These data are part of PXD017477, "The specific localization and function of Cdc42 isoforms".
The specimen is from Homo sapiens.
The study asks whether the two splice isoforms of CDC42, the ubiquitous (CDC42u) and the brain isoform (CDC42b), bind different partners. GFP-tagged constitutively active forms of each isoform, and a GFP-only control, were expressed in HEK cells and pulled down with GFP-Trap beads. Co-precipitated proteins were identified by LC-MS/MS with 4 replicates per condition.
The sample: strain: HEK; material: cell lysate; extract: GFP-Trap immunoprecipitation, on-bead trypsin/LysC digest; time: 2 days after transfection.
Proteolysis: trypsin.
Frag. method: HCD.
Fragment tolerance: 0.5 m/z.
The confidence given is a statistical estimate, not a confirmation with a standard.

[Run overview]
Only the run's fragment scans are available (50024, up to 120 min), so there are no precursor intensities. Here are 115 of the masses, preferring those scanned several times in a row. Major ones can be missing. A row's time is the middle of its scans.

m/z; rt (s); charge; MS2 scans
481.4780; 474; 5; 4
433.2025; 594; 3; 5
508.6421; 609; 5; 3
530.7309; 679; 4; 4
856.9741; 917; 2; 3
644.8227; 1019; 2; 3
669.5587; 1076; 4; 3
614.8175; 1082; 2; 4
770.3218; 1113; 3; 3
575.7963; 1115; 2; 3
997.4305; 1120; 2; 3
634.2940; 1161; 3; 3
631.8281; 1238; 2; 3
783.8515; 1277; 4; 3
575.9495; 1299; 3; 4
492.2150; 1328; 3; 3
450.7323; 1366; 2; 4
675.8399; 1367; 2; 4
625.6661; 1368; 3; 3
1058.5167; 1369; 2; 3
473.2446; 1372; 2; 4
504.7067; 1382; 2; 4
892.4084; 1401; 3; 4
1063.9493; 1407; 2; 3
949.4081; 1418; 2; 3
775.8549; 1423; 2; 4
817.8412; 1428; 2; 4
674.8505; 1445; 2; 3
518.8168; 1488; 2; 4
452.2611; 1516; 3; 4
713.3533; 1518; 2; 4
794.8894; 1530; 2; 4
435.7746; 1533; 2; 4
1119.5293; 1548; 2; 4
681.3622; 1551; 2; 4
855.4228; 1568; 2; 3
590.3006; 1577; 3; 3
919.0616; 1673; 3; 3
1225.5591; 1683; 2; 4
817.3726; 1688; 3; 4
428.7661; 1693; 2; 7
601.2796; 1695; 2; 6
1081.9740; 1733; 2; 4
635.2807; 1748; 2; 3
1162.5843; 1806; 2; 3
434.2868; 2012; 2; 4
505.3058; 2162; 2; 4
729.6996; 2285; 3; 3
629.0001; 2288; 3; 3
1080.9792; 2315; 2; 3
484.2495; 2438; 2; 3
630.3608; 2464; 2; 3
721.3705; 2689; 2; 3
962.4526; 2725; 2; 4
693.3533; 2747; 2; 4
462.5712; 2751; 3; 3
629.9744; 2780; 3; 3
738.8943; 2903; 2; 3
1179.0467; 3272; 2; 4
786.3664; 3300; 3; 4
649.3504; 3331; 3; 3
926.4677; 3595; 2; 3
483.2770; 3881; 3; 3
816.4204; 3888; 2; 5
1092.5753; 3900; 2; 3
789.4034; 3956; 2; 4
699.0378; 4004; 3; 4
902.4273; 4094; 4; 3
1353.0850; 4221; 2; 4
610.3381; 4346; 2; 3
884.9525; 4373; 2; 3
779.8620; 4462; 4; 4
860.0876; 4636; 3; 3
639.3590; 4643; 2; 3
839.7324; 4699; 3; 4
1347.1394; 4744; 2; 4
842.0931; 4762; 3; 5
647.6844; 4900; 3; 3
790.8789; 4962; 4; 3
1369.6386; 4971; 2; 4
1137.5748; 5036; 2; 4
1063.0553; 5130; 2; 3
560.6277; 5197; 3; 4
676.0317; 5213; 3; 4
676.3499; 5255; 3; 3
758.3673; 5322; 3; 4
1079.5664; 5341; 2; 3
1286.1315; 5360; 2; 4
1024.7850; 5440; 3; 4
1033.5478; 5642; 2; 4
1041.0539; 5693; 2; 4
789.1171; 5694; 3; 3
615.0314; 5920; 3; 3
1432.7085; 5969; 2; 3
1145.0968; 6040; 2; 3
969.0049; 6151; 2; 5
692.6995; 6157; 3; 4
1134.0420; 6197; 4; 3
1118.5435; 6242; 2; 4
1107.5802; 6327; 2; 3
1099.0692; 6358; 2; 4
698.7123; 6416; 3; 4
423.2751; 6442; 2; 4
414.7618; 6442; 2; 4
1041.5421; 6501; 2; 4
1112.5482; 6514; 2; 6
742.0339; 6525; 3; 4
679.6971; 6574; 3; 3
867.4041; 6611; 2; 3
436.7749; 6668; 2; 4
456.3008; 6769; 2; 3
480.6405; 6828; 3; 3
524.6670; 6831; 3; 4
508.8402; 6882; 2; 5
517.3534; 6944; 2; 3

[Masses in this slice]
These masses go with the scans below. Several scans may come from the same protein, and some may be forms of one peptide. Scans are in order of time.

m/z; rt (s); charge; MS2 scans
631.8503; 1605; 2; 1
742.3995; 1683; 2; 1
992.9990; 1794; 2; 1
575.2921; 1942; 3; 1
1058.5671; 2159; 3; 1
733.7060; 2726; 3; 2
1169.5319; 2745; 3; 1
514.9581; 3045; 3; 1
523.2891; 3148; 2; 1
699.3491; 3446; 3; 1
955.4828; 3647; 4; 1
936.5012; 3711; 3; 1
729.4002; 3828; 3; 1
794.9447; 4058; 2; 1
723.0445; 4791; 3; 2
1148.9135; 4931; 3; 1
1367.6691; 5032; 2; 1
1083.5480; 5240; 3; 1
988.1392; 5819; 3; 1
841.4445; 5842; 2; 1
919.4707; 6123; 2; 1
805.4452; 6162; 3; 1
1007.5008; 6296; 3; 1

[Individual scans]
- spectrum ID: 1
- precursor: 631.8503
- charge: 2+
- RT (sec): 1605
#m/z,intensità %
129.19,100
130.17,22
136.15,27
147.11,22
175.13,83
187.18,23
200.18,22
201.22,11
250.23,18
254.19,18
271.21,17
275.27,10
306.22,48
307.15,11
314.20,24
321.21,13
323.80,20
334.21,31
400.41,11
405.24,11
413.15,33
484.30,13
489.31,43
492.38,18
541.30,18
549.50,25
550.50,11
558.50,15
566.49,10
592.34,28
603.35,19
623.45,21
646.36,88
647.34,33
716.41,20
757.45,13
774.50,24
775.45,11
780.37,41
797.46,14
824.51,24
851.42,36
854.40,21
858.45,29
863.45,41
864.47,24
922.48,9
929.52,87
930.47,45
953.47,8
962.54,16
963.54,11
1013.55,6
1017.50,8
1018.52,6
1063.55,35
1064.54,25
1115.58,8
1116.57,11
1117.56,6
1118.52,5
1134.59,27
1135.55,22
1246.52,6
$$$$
Top hit: KATVFLNPAACK
Confidence in the match: 90%
Protein: Acylglycerol kinase, mitochondrial (AGK, Q53H12)
Explained peaks:
y1-H2O	129.19
y1	147.11
b2	200.18
y2	250.23
y3	321.21
y5	489.31
y6	603.35
y7	716.41
b7-NH3	757.45
b7	774.50
b7 iso1	775.45
b8-NH3	854.40
y8	863.45
y8 iso1	864.47
y9	962.54
y9 iso1	963.54
b10	1013.55
y10	1063.55
y10 iso1	1064.54
b11	1116.57
y11	1134.59
y11 iso1	1135.55

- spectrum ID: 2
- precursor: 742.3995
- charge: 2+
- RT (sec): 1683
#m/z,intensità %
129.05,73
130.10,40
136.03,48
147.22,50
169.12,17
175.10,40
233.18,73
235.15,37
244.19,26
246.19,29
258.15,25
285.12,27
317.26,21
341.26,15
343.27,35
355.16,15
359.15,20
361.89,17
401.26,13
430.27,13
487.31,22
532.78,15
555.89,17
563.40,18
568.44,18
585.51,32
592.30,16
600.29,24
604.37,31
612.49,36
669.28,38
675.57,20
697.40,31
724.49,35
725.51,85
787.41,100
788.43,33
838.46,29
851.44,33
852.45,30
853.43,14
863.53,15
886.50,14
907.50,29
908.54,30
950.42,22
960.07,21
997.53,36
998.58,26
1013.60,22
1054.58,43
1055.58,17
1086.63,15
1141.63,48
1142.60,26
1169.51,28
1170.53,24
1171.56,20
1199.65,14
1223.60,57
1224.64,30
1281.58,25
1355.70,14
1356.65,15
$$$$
Top hit: KDVSGPLPPAYSPR
Confidence in the match: 99%
Protein: Valine--tRNA ligase, mitochondrial (VARS2, Q5ST30)
Explained peaks:
imm Y	136.03
y1	175.10
b2	244.19
b3	343.27
y3	359.15
b4	430.27
b5	487.31
b11^2	563.40
b7	697.40
y7	787.41
y7 iso1	788.43
a9	863.53
y9	997.53
y9 iso1	998.58
y10	1054.58
y10 iso1	1055.58
y11	1141.63
y11 iso1	1142.60
y13	1355.70

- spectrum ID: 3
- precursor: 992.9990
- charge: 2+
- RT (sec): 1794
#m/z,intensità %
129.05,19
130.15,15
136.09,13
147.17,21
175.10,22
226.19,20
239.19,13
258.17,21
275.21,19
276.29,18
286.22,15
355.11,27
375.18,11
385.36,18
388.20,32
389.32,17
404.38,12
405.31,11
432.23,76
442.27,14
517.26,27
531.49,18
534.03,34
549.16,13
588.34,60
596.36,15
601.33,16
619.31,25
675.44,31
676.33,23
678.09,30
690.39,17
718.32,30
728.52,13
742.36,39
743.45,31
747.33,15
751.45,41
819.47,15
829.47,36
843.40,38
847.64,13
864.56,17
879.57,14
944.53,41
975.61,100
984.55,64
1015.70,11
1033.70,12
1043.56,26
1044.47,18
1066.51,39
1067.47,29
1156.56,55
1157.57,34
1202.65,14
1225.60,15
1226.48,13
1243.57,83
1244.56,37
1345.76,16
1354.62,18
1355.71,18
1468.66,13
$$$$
Top hit: RASPNSDDTVLSPQELQK
Confidence in the match: 99%
Protein: Armadillo repeat-containing X-linked protein 3 (ARMCX3, Q9UH62)
Explained peaks:
a1 or y1-H2O	129.05
y1	147.17
y2-NH3	258.17
y2	275.21
y3	388.20
y4	517.26
b6-NH3	596.36
y6	742.36
y7	829.47
b8	843.40
y16^2	879.57
b9	944.53
b10	1043.56
b10 iso1	1044.47
b11	1156.56
b11 iso1	1157.57
b12-H2O	1225.60
b12-H2O iso1	1226.48
b12	1243.57
b12 iso1	1244.56
y12-NH3	1355.71
b14	1468.66

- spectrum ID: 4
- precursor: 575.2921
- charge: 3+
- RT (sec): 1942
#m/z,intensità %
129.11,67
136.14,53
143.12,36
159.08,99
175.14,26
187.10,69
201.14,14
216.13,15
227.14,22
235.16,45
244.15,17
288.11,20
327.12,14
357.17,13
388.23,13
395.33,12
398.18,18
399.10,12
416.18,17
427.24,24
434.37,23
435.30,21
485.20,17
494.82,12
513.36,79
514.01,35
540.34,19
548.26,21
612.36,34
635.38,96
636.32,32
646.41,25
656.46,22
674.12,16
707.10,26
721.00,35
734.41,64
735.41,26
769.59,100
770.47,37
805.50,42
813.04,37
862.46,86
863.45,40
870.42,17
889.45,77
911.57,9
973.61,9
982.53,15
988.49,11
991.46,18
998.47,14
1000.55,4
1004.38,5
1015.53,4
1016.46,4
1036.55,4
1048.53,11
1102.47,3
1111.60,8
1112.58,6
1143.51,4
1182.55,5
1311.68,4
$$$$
Top hit: VSPEEAIKCEDKFTK
Confidence in the match: 90%
Protein: Eukaryotic translation initiation factor 2 subunit 1 (EIF2S1, P05198)
Explained peaks:
y1-H2O	129.11
a2	159.08
b2	187.10
y13^3	513.36
y11^2 or b12-H2O^2	656.46
y12^2	721.00
y13^2	769.59
y14^2	813.04
y7	870.42
y8	998.47
y9	1111.60
y9 iso1	1112.58
y10	1182.55
y11	1311.68

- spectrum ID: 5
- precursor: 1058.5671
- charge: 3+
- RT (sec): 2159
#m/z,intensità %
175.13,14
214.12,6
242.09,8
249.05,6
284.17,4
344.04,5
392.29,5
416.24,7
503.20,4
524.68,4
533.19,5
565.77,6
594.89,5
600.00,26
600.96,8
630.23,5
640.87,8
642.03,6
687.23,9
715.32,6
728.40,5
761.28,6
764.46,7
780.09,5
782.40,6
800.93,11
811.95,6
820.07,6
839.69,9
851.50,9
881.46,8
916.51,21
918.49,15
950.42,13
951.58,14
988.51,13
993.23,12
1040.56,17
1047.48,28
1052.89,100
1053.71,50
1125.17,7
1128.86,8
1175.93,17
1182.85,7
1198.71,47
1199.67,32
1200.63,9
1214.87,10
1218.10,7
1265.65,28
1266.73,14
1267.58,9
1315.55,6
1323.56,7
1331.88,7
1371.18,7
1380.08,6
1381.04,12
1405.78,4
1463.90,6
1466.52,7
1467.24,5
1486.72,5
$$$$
Top hit: QLTANTGHTIHVHYPGNRQPNPPLILQR picked at isotope +1
Confidence in the match: 25%
Runners-up: QLTAN(+0.98)TGHTIHVHYPGNRQPNPPLILQR [20%]; Q(+0.98)LTANTGHTIHVHYPGNRQPNPPLILQR [15%]; QLTANTGHTIHVHYPGNRQ(+0.98)PNPPLILQR [10%]
Protein: E3 ubiquitin-protein ligase HUWE1 (HUWE1, Q7Z6Z7), if the peptide is right
Explained peaks (first sequence):
y1	175.13
a2	214.12
b2	242.09
y3	416.24
y14^2	800.93
y8 or y16^2	950.42
y9	1047.48
y19^2	1125.17
y20^2	1175.93
y11	1331.88
y24^2	1380.08
y26^2	1466.52

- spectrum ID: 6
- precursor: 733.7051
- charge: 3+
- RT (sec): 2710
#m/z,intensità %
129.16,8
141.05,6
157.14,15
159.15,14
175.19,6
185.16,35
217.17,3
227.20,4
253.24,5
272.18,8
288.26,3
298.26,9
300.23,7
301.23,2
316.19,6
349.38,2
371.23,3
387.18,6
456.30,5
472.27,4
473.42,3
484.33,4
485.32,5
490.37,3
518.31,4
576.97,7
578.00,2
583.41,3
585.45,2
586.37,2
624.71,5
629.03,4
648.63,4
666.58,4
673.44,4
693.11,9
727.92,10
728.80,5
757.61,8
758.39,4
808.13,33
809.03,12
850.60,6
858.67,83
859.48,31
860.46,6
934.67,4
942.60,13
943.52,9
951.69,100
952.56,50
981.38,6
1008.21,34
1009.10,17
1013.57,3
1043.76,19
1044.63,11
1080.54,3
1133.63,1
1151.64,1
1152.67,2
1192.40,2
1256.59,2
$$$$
Top hit: IAIWTTECENREAVTHIGR
Confidence in the match: 90%
Protein: Eukaryotic translation initiation factor 4E (EIF4E, P06730)
Explained peaks:
a2 or y1-H2O	157.14
imm W	159.15
y1	175.19
b2	185.16
b3	298.26
b4	484.33
y10^2	576.97
y5	583.41
b5	585.45
y12^2	693.11
p-H2O^3	727.92
y13^2	757.61
y14^2	808.13
y15^2	858.67
y16-H2O^2	942.60
y16^2	951.69
y17^2	1008.21
y18^2	1043.76
y10	1152.67

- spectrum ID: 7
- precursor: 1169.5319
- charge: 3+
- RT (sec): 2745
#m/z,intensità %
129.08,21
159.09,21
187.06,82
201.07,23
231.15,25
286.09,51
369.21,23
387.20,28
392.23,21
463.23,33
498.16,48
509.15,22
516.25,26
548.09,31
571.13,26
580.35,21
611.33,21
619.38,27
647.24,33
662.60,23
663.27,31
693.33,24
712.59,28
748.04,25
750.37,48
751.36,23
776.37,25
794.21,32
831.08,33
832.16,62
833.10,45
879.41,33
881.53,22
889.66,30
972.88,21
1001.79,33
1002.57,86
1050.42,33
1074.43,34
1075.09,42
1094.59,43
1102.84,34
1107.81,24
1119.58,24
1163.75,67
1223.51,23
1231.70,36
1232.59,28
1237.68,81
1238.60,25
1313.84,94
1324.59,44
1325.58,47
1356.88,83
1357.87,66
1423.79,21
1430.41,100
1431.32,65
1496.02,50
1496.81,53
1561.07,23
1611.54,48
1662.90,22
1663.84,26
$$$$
Top hit: GEVTEMFSYEESNPKDPAAVTESKEGTEASASK picked at isotope +1
Confidence in the match: 70%
Runners-up: GEVTEMFSYEESN(+0.98)PKDPAAVTESKEGTEASASK [15%]
Protein: Signal peptide peptidase (HM13, Q8TCT9), if the peptide is right
Explained peaks (first sequence):
y1-H2O	129.08
a2	159.09
b2	187.06
b3	286.09
b4-H2O	369.21
b4	387.20
y4	392.23
y5	463.23
b5	516.25
b6	647.24
y7	693.33
y14^2	712.59
y15^2	748.04
y8	750.37
y8 iso1	751.36
b7-H2O	776.37
b7	794.21
y17^2	832.16
y9	879.41
y18^2	889.66
y20^2	1001.79
y30^3	1074.43
y11	1094.59
y22^2	1102.84
y12	1223.51
y24^2	1231.70
y13	1324.59
y26^2	1356.88
y14	1423.79
y27^2	1430.41
y28^2	1496.02
y17	1662.90
y17 iso1	1663.84

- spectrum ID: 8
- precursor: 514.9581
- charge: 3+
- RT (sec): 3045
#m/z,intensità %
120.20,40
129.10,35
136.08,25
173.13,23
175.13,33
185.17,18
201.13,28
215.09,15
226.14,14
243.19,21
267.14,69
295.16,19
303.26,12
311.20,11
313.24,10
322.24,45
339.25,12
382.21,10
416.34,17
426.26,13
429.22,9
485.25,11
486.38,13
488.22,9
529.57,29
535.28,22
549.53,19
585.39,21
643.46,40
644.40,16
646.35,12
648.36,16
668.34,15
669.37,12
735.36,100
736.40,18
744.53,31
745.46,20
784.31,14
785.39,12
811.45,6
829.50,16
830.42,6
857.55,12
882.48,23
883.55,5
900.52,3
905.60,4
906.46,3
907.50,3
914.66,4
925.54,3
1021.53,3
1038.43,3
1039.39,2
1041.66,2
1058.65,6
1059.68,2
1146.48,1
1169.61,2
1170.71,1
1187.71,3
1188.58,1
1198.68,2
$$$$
Top hit: QNLESNLTNLIKR
Confidence in the match: 99%
Protein: E3 ubiquitin-protein ligase Midline-1 (MID1, O15344)
Explained peaks:
y1	175.13
a2	215.09
b2-NH3	226.14
b2	243.19
y2	303.26
y5^2	322.24
b3-NH3	339.25
y3	416.34
y7^2	429.22
b4	485.25
y8^2	486.38
y4	529.57
y10-H2O^2	585.39
y5	643.46
y5 iso1	644.40
b6-H2O	668.34
y6	744.53
y7	857.55
b8-H2O	882.48
b8-H2O iso1	883.55
b8	900.52
y9-NH3	1041.66
y9	1058.65
y9 iso1	1059.68
y10	1187.71
y10 iso1	1188.58

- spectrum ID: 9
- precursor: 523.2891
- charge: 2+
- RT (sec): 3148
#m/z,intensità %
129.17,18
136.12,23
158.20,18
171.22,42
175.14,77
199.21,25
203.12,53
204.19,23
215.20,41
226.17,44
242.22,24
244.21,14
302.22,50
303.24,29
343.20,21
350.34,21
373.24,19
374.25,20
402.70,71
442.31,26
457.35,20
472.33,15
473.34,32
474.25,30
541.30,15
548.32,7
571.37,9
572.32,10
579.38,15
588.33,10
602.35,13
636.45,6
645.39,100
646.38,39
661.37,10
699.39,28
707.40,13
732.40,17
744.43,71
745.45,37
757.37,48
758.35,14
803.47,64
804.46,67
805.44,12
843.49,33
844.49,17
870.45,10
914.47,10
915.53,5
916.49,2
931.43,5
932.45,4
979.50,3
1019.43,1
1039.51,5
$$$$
Top hit: not identified

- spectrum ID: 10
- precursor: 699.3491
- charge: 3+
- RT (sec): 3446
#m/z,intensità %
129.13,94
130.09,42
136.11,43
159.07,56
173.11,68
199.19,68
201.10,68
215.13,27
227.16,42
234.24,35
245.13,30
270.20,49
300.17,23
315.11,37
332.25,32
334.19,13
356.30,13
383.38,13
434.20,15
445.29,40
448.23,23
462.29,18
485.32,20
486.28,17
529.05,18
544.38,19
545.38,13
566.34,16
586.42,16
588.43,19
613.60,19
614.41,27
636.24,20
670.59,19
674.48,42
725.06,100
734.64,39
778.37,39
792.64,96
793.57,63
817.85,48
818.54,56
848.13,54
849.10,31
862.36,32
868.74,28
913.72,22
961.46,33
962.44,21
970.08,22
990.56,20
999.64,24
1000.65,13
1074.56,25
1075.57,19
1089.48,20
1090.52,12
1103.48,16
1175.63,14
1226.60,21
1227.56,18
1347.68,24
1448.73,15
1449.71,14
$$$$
Top hit: AENFWTGDTSSDQLVLGKK
Confidence in the match: 99%
Protein: Inositol 1,4,5-trisphosphate receptor-interacting protein-like 1 (ITPRIPL1, Q6GPH6)
Explained peaks:
y1-H2O	129.13
imm W	159.07
a2	173.11
b2	201.10
b3	315.11
y3	332.25
a4	434.20
y4	445.29
b4	462.29
y9-H2O^2	485.32
y10-H2O^2	529.05
y5	544.38
y11^2	588.43
y13^2	674.48
y14^2	725.06
y15^2	817.85
y10	1074.56
y10 iso1	1075.57
y11	1175.63
y13	1347.68
y14	1448.73
y14 iso1	1449.71

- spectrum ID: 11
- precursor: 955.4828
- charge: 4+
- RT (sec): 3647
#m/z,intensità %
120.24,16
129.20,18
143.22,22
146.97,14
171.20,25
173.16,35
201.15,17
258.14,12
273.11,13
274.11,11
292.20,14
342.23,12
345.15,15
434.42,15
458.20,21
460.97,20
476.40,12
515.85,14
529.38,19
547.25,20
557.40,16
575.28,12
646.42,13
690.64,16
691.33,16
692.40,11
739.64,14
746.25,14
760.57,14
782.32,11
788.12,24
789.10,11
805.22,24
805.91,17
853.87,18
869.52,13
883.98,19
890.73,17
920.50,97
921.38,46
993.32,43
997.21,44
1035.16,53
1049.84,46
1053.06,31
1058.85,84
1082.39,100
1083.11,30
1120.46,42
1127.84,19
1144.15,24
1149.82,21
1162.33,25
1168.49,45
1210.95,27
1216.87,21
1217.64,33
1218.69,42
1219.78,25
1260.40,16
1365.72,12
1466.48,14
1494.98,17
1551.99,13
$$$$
Top hit: VAFGSLAANGPTTLVDKVSNPKTN(+0.98)GDSQQPSSSGLASSK
Confidence in the match: 40%
Runners-up: VAFGSLAANGPTTLVDKVSNPKTNGDSQQ(+0.98)PSSSGLASSK [20%]; VAFGSLAAN(+0.98)GPTTLVDKVSNPKTNGDSQQPSSSGLASSK [15%]; VAFGSLAANGPTTLVDKVSN(+0.98)PKTNGDSQQPSSSGLASSK [5%]
Protein: Nuclear pore complex protein Nup50 (NUP50, Q9UKX7), if the peptide is right
Explained peaks (first sequence):
imm F	120.24
y1-H2O	129.20
a2	143.22
y1	146.97
b2	171.20
y10^2	460.97
a6	547.25
b6-H2O	557.40
b6	575.28
b7	646.42
y18^2	890.73
y10	920.50
y10 iso1	921.38
y30^3	997.21
y31^3	1035.16
y32^3	1058.85
y33^3	1082.39
y23-H2O^2	1144.15
y25^2	1260.40
y29^2	1466.48
y30^2	1494.98
y31^2	1551.99

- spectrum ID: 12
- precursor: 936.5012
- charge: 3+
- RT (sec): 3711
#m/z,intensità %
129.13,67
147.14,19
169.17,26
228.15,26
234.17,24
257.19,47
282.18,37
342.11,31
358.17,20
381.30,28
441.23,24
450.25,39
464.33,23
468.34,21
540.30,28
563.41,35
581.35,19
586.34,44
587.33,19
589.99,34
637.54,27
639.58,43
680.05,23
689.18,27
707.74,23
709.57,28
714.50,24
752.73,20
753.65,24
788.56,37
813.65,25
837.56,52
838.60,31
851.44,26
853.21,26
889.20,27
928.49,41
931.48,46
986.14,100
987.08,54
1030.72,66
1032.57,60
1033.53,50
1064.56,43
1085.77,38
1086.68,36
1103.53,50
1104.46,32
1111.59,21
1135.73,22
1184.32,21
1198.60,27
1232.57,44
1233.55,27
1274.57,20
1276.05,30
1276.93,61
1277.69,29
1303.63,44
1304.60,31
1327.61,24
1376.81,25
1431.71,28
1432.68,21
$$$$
Top hit: KKPALVSIPEDVVQAEAGGMHTVCLSK
Confidence in the match: 90%
Protein: Regulator of chromosome condensation (RCC1, P18754)
Explained peaks:
y1-H2O or b2^2	129.13
y1	147.14
y2	234.17
b2	257.19
y4	450.25
b11^2	589.99
b6	637.54
b12^2	639.58
b13-H2O^2	680.05
b13^2	689.18
b15^2	788.56
b8	837.56
b8 iso1	838.60
y25^3	851.44
b16^2	853.21
y19^2	986.14
y10	1032.57
y10 iso1	1033.53
y11	1103.53
y11 iso1	1104.46
y22^2	1135.73
y12	1232.57
y12 iso1	1233.55
y25^2	1276.05
y13	1303.63
y13 iso1	1304.60
b13	1376.81
y14	1431.71
y14 iso1	1432.68

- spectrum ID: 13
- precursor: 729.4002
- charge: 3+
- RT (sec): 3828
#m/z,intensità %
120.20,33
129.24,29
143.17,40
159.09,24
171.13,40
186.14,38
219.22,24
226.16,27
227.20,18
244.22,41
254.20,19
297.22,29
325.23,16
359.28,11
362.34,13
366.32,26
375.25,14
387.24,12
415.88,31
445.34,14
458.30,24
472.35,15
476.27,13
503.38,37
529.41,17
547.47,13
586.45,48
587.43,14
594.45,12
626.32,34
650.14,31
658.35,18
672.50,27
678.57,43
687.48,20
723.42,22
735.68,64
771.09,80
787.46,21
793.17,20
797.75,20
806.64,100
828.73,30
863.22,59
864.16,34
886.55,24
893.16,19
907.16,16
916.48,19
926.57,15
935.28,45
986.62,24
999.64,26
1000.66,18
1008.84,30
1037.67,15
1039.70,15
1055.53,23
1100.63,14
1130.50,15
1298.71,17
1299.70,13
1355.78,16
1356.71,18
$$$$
Top hit: VAFGSLAANGPTTLVDKVSNPK
Confidence in the match: 99%
Protein: Nuclear pore complex protein Nup50 (NUP50, Q9UKX7)
Explained peaks:
imm F	120.20
y1-H2O	129.24
a2	143.17
b2	171.13
y2-H2O	226.16
y2	244.22
b4	375.25
y4	445.34
b13^2	594.45
y12^2	650.14
y6	672.50
y13^2	678.57
y14^2	735.68
y15^2	771.09
y7	787.46
y16^2	806.64
y17^2	863.22
y8	886.55
y19^2	935.28
y9	999.64
y9 iso1	1000.66
y20^2	1008.84
y10	1100.63
y12	1298.71
y12 iso1	1299.70
y13	1355.78

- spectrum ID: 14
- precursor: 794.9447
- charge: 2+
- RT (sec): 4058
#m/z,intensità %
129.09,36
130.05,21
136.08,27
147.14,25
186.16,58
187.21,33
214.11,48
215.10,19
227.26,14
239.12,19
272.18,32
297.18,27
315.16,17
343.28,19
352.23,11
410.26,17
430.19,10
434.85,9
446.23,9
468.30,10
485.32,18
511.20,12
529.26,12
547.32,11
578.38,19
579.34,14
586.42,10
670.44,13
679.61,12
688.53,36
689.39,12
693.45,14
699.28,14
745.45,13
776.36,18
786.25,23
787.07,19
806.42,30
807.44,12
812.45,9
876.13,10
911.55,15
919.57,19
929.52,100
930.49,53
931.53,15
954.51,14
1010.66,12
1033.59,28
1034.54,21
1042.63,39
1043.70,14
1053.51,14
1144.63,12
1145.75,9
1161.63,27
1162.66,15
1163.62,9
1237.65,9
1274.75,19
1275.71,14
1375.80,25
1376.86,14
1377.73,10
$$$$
Top hit: NVTLQNIIDRFQK
Confidence in the match: 99%
Protein: E3 ubiquitin-protein ligase Midline-1 (MID1, O15344) (or a close relative)
Explained peaks:
y1-H2O	129.09
y1	147.14
a2	186.16
b2	214.11
b3-H2O	297.18
b3	315.16
b4-H2O	410.26
y4	578.38
b6	670.44
y11^2	688.53
y5	693.45
p-H2O^2	786.25
y6	806.42
y6 iso1	807.44
y7	919.57
y8	1033.59
y8 iso1	1034.54
y9-NH3	1144.63
y9-NH3 iso1	1145.75
y9	1161.63
y9 iso1	1162.66
y10	1274.75
y10 iso1	1275.71
y11	1375.80
y11 iso1	1376.86

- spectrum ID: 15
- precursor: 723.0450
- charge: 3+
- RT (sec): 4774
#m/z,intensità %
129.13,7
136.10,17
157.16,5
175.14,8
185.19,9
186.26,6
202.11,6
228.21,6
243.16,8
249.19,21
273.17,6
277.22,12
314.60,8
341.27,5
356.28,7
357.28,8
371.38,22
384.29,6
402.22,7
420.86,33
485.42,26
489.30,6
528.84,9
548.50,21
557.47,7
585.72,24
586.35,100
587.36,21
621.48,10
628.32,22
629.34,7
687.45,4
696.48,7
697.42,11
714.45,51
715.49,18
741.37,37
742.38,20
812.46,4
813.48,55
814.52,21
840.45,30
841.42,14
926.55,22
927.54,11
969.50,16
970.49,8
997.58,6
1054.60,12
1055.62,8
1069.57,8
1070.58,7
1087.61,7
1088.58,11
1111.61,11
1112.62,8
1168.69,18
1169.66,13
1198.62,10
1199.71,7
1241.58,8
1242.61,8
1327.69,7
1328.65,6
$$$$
Top hit: no peptide assigned

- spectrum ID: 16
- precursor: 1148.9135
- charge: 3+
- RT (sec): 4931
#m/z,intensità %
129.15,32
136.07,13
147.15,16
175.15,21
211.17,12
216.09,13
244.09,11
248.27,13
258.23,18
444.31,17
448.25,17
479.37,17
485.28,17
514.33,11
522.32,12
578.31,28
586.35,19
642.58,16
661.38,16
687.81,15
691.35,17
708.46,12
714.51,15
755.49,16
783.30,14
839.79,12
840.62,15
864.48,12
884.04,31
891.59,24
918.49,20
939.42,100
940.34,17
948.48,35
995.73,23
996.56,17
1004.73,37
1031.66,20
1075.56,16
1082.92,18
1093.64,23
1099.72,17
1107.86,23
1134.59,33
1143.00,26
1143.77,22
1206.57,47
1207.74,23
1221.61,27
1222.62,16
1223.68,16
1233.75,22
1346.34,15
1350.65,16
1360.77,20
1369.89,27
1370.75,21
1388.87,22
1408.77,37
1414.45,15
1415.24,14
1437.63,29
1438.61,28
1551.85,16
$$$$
Top hit: TTSNTLHYIHIEQLDKISESPSEIMESLTK
Confidence in the match: 99%
Protein: E3 ubiquitin-protein ligase HUWE1 (HUWE1, Q7Z6Z7)
Explained peaks:
y1-H2O	129.15
imm Y	136.07
y1	147.15
a2	175.15
y2	248.27
y4	448.25
y6-NH3	691.35
y6	708.46
b7	755.49
y15^2	839.79
b15^2	884.04
b8	918.49
b16-H2O^2 or b16-NH3^2	939.42
b16^2	948.48
b17-H2O^2	995.73
b17^2	1004.73
b9	1031.66
y19^2	1082.92
y10	1134.59
p-H2O^3	1143.00
y11	1221.61
y11 iso1	1222.62
y12	1350.65
y24^2	1414.45
y13	1437.63
y13 iso1	1438.61

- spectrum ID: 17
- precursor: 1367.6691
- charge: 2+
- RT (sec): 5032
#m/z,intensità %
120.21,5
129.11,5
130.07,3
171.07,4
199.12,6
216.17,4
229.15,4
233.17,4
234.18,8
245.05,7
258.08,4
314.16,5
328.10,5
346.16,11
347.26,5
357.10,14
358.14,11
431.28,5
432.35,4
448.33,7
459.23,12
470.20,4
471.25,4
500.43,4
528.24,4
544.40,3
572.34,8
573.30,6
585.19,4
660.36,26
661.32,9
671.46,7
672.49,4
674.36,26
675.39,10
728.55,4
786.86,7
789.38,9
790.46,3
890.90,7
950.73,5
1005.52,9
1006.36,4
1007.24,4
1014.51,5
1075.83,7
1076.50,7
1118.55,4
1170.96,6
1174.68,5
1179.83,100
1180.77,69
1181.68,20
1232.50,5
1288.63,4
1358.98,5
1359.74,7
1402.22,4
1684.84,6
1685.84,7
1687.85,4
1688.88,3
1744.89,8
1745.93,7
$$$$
Top hit: NNQLDPTSKEDFLNICIEPDTISK
Confidence in the match: 90%
Protein: Acylglycerol kinase, mitochondrial (AGK, Q53H12)
Explained peaks:
imm F	120.21
y1-H2O	129.11
y2-H2O	216.17
b2	229.15
y2	234.18
y3	347.26
b3	357.10
y4-NH3	431.28
y4	448.33
b4	470.20
b5	585.19
y6	660.36
y6 iso1	661.32
y7	789.38
y7 iso1	790.46
y9	1005.52
y9 iso1	1006.36
y10	1118.55
y11	1232.50

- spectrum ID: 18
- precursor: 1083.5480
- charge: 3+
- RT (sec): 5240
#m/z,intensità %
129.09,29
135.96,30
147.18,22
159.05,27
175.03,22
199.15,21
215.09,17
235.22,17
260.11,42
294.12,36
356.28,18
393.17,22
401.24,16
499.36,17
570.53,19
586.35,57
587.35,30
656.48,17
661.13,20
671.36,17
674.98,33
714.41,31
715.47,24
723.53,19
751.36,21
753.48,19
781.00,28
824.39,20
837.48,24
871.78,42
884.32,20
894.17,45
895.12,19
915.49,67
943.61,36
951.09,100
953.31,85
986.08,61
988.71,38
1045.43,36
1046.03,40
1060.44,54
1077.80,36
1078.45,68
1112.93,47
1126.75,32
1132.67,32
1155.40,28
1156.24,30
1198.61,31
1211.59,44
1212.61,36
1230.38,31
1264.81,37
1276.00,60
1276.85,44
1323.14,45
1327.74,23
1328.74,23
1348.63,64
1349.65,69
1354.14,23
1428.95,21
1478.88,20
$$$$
Top hit: DHDRFWVLAAHPNLNLFAAGHDGGMIVFK
Confidence in the match: 90%
Protein: Coatomer subunit alpha (COPA, P53621)
Explained peaks:
y1-H2O	129.09
y1	147.18
imm W	159.05
y2	294.12
y3	393.17
b5	671.36
b11^2	674.98
b12^2 or y14-NH3^2	723.53
y7	751.36
b24^3	871.78
b15^2	894.17
y18^2	951.09
b27^3	986.08
y28^3	1045.43
y10	1060.44
p-H2O^3	1077.80
b10	1211.59
b10 iso1	1212.61
b11	1348.63
y13	1349.65
y25-H2O^2	1354.14
b26^2	1428.95

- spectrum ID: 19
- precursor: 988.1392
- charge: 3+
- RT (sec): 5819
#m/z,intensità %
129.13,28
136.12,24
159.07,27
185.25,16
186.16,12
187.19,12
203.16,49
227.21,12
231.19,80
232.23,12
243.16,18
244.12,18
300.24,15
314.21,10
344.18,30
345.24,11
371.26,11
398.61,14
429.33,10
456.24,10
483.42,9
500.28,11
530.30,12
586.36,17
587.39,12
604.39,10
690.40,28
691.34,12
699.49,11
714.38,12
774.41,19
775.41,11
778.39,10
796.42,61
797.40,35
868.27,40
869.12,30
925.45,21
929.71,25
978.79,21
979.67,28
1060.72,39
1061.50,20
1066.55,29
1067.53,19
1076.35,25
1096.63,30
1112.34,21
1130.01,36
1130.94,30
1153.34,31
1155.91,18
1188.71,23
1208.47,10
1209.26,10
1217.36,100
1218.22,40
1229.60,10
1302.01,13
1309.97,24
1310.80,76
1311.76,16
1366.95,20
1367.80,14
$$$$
Top hit: MVIWGANAYVTDEDSMIYEGIRDVSK
Confidence in the match: 99%
Protein: Serine hydrolase BPHL (BPHL, Q86WA6)
Explained peaks:
y1-H2O	129.13
imm Y	136.12
imm W	159.07
a2	203.16
b2	231.19
b3	344.18
b4	530.30
y5-H2O or y15^3	586.36
y5	604.39
y6-H2O or y12^2	699.49
y7	774.41
y7 iso1	775.41
y16^2	929.71
y18^2	1060.72
y9	1066.55
y9 iso1	1067.53
y20^2	1153.34
y21^2 or b11-H2O	1188.71
y22^2	1217.36
y11	1310.80
y11 iso1	1311.76
y24^2	1366.95

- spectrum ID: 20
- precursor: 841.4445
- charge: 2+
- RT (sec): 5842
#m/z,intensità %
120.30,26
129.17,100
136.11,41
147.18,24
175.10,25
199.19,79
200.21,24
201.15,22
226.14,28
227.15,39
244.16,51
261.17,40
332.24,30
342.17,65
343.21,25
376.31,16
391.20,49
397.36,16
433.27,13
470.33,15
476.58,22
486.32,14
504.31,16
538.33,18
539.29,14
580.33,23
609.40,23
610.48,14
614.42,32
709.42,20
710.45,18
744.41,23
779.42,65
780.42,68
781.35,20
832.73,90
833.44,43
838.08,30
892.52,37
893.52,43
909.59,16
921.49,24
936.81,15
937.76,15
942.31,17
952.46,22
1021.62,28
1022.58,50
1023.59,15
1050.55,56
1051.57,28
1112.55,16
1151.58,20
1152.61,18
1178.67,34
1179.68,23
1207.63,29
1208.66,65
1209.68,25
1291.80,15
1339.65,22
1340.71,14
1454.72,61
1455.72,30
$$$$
Top hit: QDFLKEIVETFANK
Confidence in the match: 99%
Protein: E3 SUMO-protein ligase RanBP2 (RANBP2, P49792)
Explained peaks:
y1-H2O	129.17
y1	147.18
b2-H2O	226.14
b2-NH3	227.15
b2	244.16
y2	261.17
y3	332.24
b3	391.20
b4-H2O	486.32
b4	504.31
y5	580.33
b5-H2O	614.42
y6	709.42
b6-NH3	744.41
p-H2O^2	832.73
y8	921.49
y9	1050.55
y9 iso1	1051.57
y10	1178.67
y10 iso1	1179.68
y11	1291.80

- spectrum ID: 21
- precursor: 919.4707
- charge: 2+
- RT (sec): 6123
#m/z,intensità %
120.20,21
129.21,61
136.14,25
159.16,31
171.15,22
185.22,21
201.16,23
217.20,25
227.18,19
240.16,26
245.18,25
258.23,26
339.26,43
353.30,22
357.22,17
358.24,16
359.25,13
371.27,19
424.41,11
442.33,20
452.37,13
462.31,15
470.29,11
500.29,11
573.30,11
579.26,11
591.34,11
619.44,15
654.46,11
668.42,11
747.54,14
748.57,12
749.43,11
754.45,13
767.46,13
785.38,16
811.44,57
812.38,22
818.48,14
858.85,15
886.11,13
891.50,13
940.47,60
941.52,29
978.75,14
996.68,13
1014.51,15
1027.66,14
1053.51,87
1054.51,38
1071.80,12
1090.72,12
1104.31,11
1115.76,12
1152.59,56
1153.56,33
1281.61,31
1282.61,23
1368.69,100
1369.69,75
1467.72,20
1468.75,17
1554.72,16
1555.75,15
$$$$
Top hit: IGLSVSEVIEGYEIACR
Confidence in the match: 90%
Protein: T-complex protein 1 subunit theta (CCT8, P50990)
Explained peaks:
imm Y	136.14
b2	171.15
b4-H2O	353.30
b4	371.27
a5	442.33
b5-H2O	452.37
y4	462.31
b5	470.29
y5-H2O	573.30
y5	591.34
b7-H2O	668.42
y6	754.45
b8-H2O	767.46
b8	785.38
y7	811.44
y7 iso1	812.38
y8	940.47
y8 iso1	941.52
b10	1027.66
y9	1053.51
y9 iso1	1054.51
y10	1152.59
y10 iso1	1153.56
y11	1281.61
y11 iso1	1282.61
y12	1368.69
y12 iso1	1369.69
y13	1467.72
y13 iso1	1468.75
y14	1554.72
y14 iso1	1555.75

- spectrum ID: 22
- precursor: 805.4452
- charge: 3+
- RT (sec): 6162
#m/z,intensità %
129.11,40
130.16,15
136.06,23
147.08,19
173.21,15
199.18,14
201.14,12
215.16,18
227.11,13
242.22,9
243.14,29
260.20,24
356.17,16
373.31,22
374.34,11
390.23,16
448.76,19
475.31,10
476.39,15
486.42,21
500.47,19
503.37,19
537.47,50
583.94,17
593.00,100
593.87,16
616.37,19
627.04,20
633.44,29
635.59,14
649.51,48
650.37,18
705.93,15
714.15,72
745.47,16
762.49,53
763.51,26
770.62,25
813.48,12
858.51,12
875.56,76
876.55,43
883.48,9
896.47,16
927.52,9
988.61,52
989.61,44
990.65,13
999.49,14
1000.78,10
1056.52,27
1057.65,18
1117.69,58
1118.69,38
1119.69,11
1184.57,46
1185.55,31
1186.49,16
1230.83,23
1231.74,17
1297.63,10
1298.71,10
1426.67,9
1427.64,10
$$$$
Top hit: KPLHYAADCGQLEILEFLLLK
Confidence in the match: 90%
Protein: Myotrophin (MTPN, P58546)
Explained peaks:
y1-H2O	129.11
imm Y	136.06
y1	147.08
y2-H2O	242.22
y2-NH3	243.14
y2	260.20
b6^2 or y3-NH3	356.17
y3	373.31
b8^2	448.76
b4	476.39
y4	486.42
b9^2	500.47
b11-H2O^2	583.94
b11^2	593.00
y5-NH3 or y10^2	616.37
y5	633.44
b12^2	649.51
b13^2	714.15
y6-NH3	745.47
y6	762.49
y6 iso1	763.51
b14^2	770.62
y7-NH3	858.51
y7	875.56
y7 iso1	876.55
b8	896.47
y8	988.61
b9	999.49
b10	1056.52
b10 iso1	1057.65
y9	1117.69
y9 iso1	1118.69
b11	1184.57
b11 iso1	1185.55
y10	1230.83
y10 iso1	1231.74
b12	1297.63
b12 iso1	1298.71
b13	1426.67
b13 iso1	1427.64

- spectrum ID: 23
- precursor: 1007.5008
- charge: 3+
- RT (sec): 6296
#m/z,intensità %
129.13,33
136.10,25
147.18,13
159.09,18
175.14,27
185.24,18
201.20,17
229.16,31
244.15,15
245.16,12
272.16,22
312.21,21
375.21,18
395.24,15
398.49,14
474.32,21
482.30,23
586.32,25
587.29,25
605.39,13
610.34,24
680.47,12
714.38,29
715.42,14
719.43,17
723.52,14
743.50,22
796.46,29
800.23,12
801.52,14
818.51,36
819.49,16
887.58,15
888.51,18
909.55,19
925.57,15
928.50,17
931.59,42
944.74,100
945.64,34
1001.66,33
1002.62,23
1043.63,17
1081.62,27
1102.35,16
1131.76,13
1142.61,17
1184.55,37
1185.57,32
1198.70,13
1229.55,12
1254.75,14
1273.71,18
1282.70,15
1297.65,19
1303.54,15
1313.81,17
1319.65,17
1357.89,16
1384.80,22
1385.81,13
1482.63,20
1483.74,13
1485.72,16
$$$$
Top hit: HGLSPLNVIAEDGTMTSLCGDWLQGLHR
Confidence in the match: 90%
Protein: Valine--tRNA ligase, mitochondrial (VARS2, Q5ST30)
Explained peaks:
imm W	159.09
y1	175.14
y2	312.21
b4	395.24
b5-H2O	474.32
y4	482.30
b6	605.39
y5	610.34
b7	719.43
y6	723.52
y13^2	743.50
b8-NH3	801.52
b8	818.51
b8 iso1	819.49
y7	909.55
b9	931.59
p-H2O^3	1001.66
y9	1081.62
y20^2	1102.35
b11	1131.76
y21-H2O^2	1142.61
y10	1184.55
y10 iso1	1185.57
y11	1297.65
y24^2	1313.81
y12	1384.80
y12 iso1	1385.81
y13	1485.72

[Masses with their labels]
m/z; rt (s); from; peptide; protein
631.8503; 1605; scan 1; KATVFLNPAACK; AGK
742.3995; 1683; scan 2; KDVSGPLPPAYSPR; VARS2
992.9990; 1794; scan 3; RASPNSDDTVLSPQELQK; ARMCX3
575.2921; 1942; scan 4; VSPEEAIKCEDKFTK; EIF2S1
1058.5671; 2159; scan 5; QLTANTGHTIHVHYPGNRQPNPPLILQR picked at isotope +1 (only a guess); HUWE1, if the peptide is right
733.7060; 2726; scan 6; IAIWTTECENREAVTHIGR; EIF4E
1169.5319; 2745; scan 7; GEVTEMFSYEESNPKDPAAVTESKEGTEASASK picked at isotope +1 (uncertain); HM13, if the peptide is right
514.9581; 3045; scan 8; QNLESNLTNLIKR; MID1
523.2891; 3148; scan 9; unassigned; -
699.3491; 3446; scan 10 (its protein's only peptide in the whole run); AENFWTGDTSSDQLVLGKK; ITPRIPL1 (rests on one peptide)
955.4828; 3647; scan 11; VAFGSLAANGPTTLVDKVSNPKTN(+0.98)GDSQQPSSSGLASSK (only a guess); NUP50, if the peptide is right
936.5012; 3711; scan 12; KKPALVSIPEDVVQAEAGGMHTVCLSK; RCC1
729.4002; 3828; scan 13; VAFGSLAANGPTTLVDKVSNPK; NUP50
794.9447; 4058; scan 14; NVTLQNIIDRFQK; MID1 (or a close relative)
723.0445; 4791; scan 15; unassigned; -
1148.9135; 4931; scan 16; TTSNTLHYIHIEQLDKISESPSEIMESLTK; HUWE1
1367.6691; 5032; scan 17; NNQLDPTSKEDFLNICIEPDTISK; AGK
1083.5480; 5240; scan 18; DHDRFWVLAAHPNLNLFAAGHDGGMIVFK; COPA
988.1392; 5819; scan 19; MVIWGANAYVTDEDSMIYEGIRDVSK; BPHL
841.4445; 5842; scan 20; QDFLKEIVETFANK; RANBP2
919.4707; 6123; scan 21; IGLSVSEVIEGYEIACR; CCT8
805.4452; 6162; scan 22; KPLHYAADCGQLEILEFLLLK; MTPN
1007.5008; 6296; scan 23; HGLSPLNVIAEDGTMTSLCGDWLQGLHR; VARS2

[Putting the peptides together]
- Scans 1 and 17: 2 peptides of Acylglycerol kinase, mitochondrial (AGK, Q53H12). These scans cover residues 62-73 and 319-342 of its 422 residues.
- Scans 2 and 23: 2 peptides of Valine--tRNA ligase, mitochondrial (VARS2, Q5ST30). These scans cover residues 94-107 and 408-435 of its 1063 residues.
- Scans 8 and 14: 2 peptides of E3 ubiquitin-protein ligase Midline-1 (MID1, O15344). These scans cover residues 76-88 and 221-233 of its 667 residues. 1 of the peptides could also come from a close relative.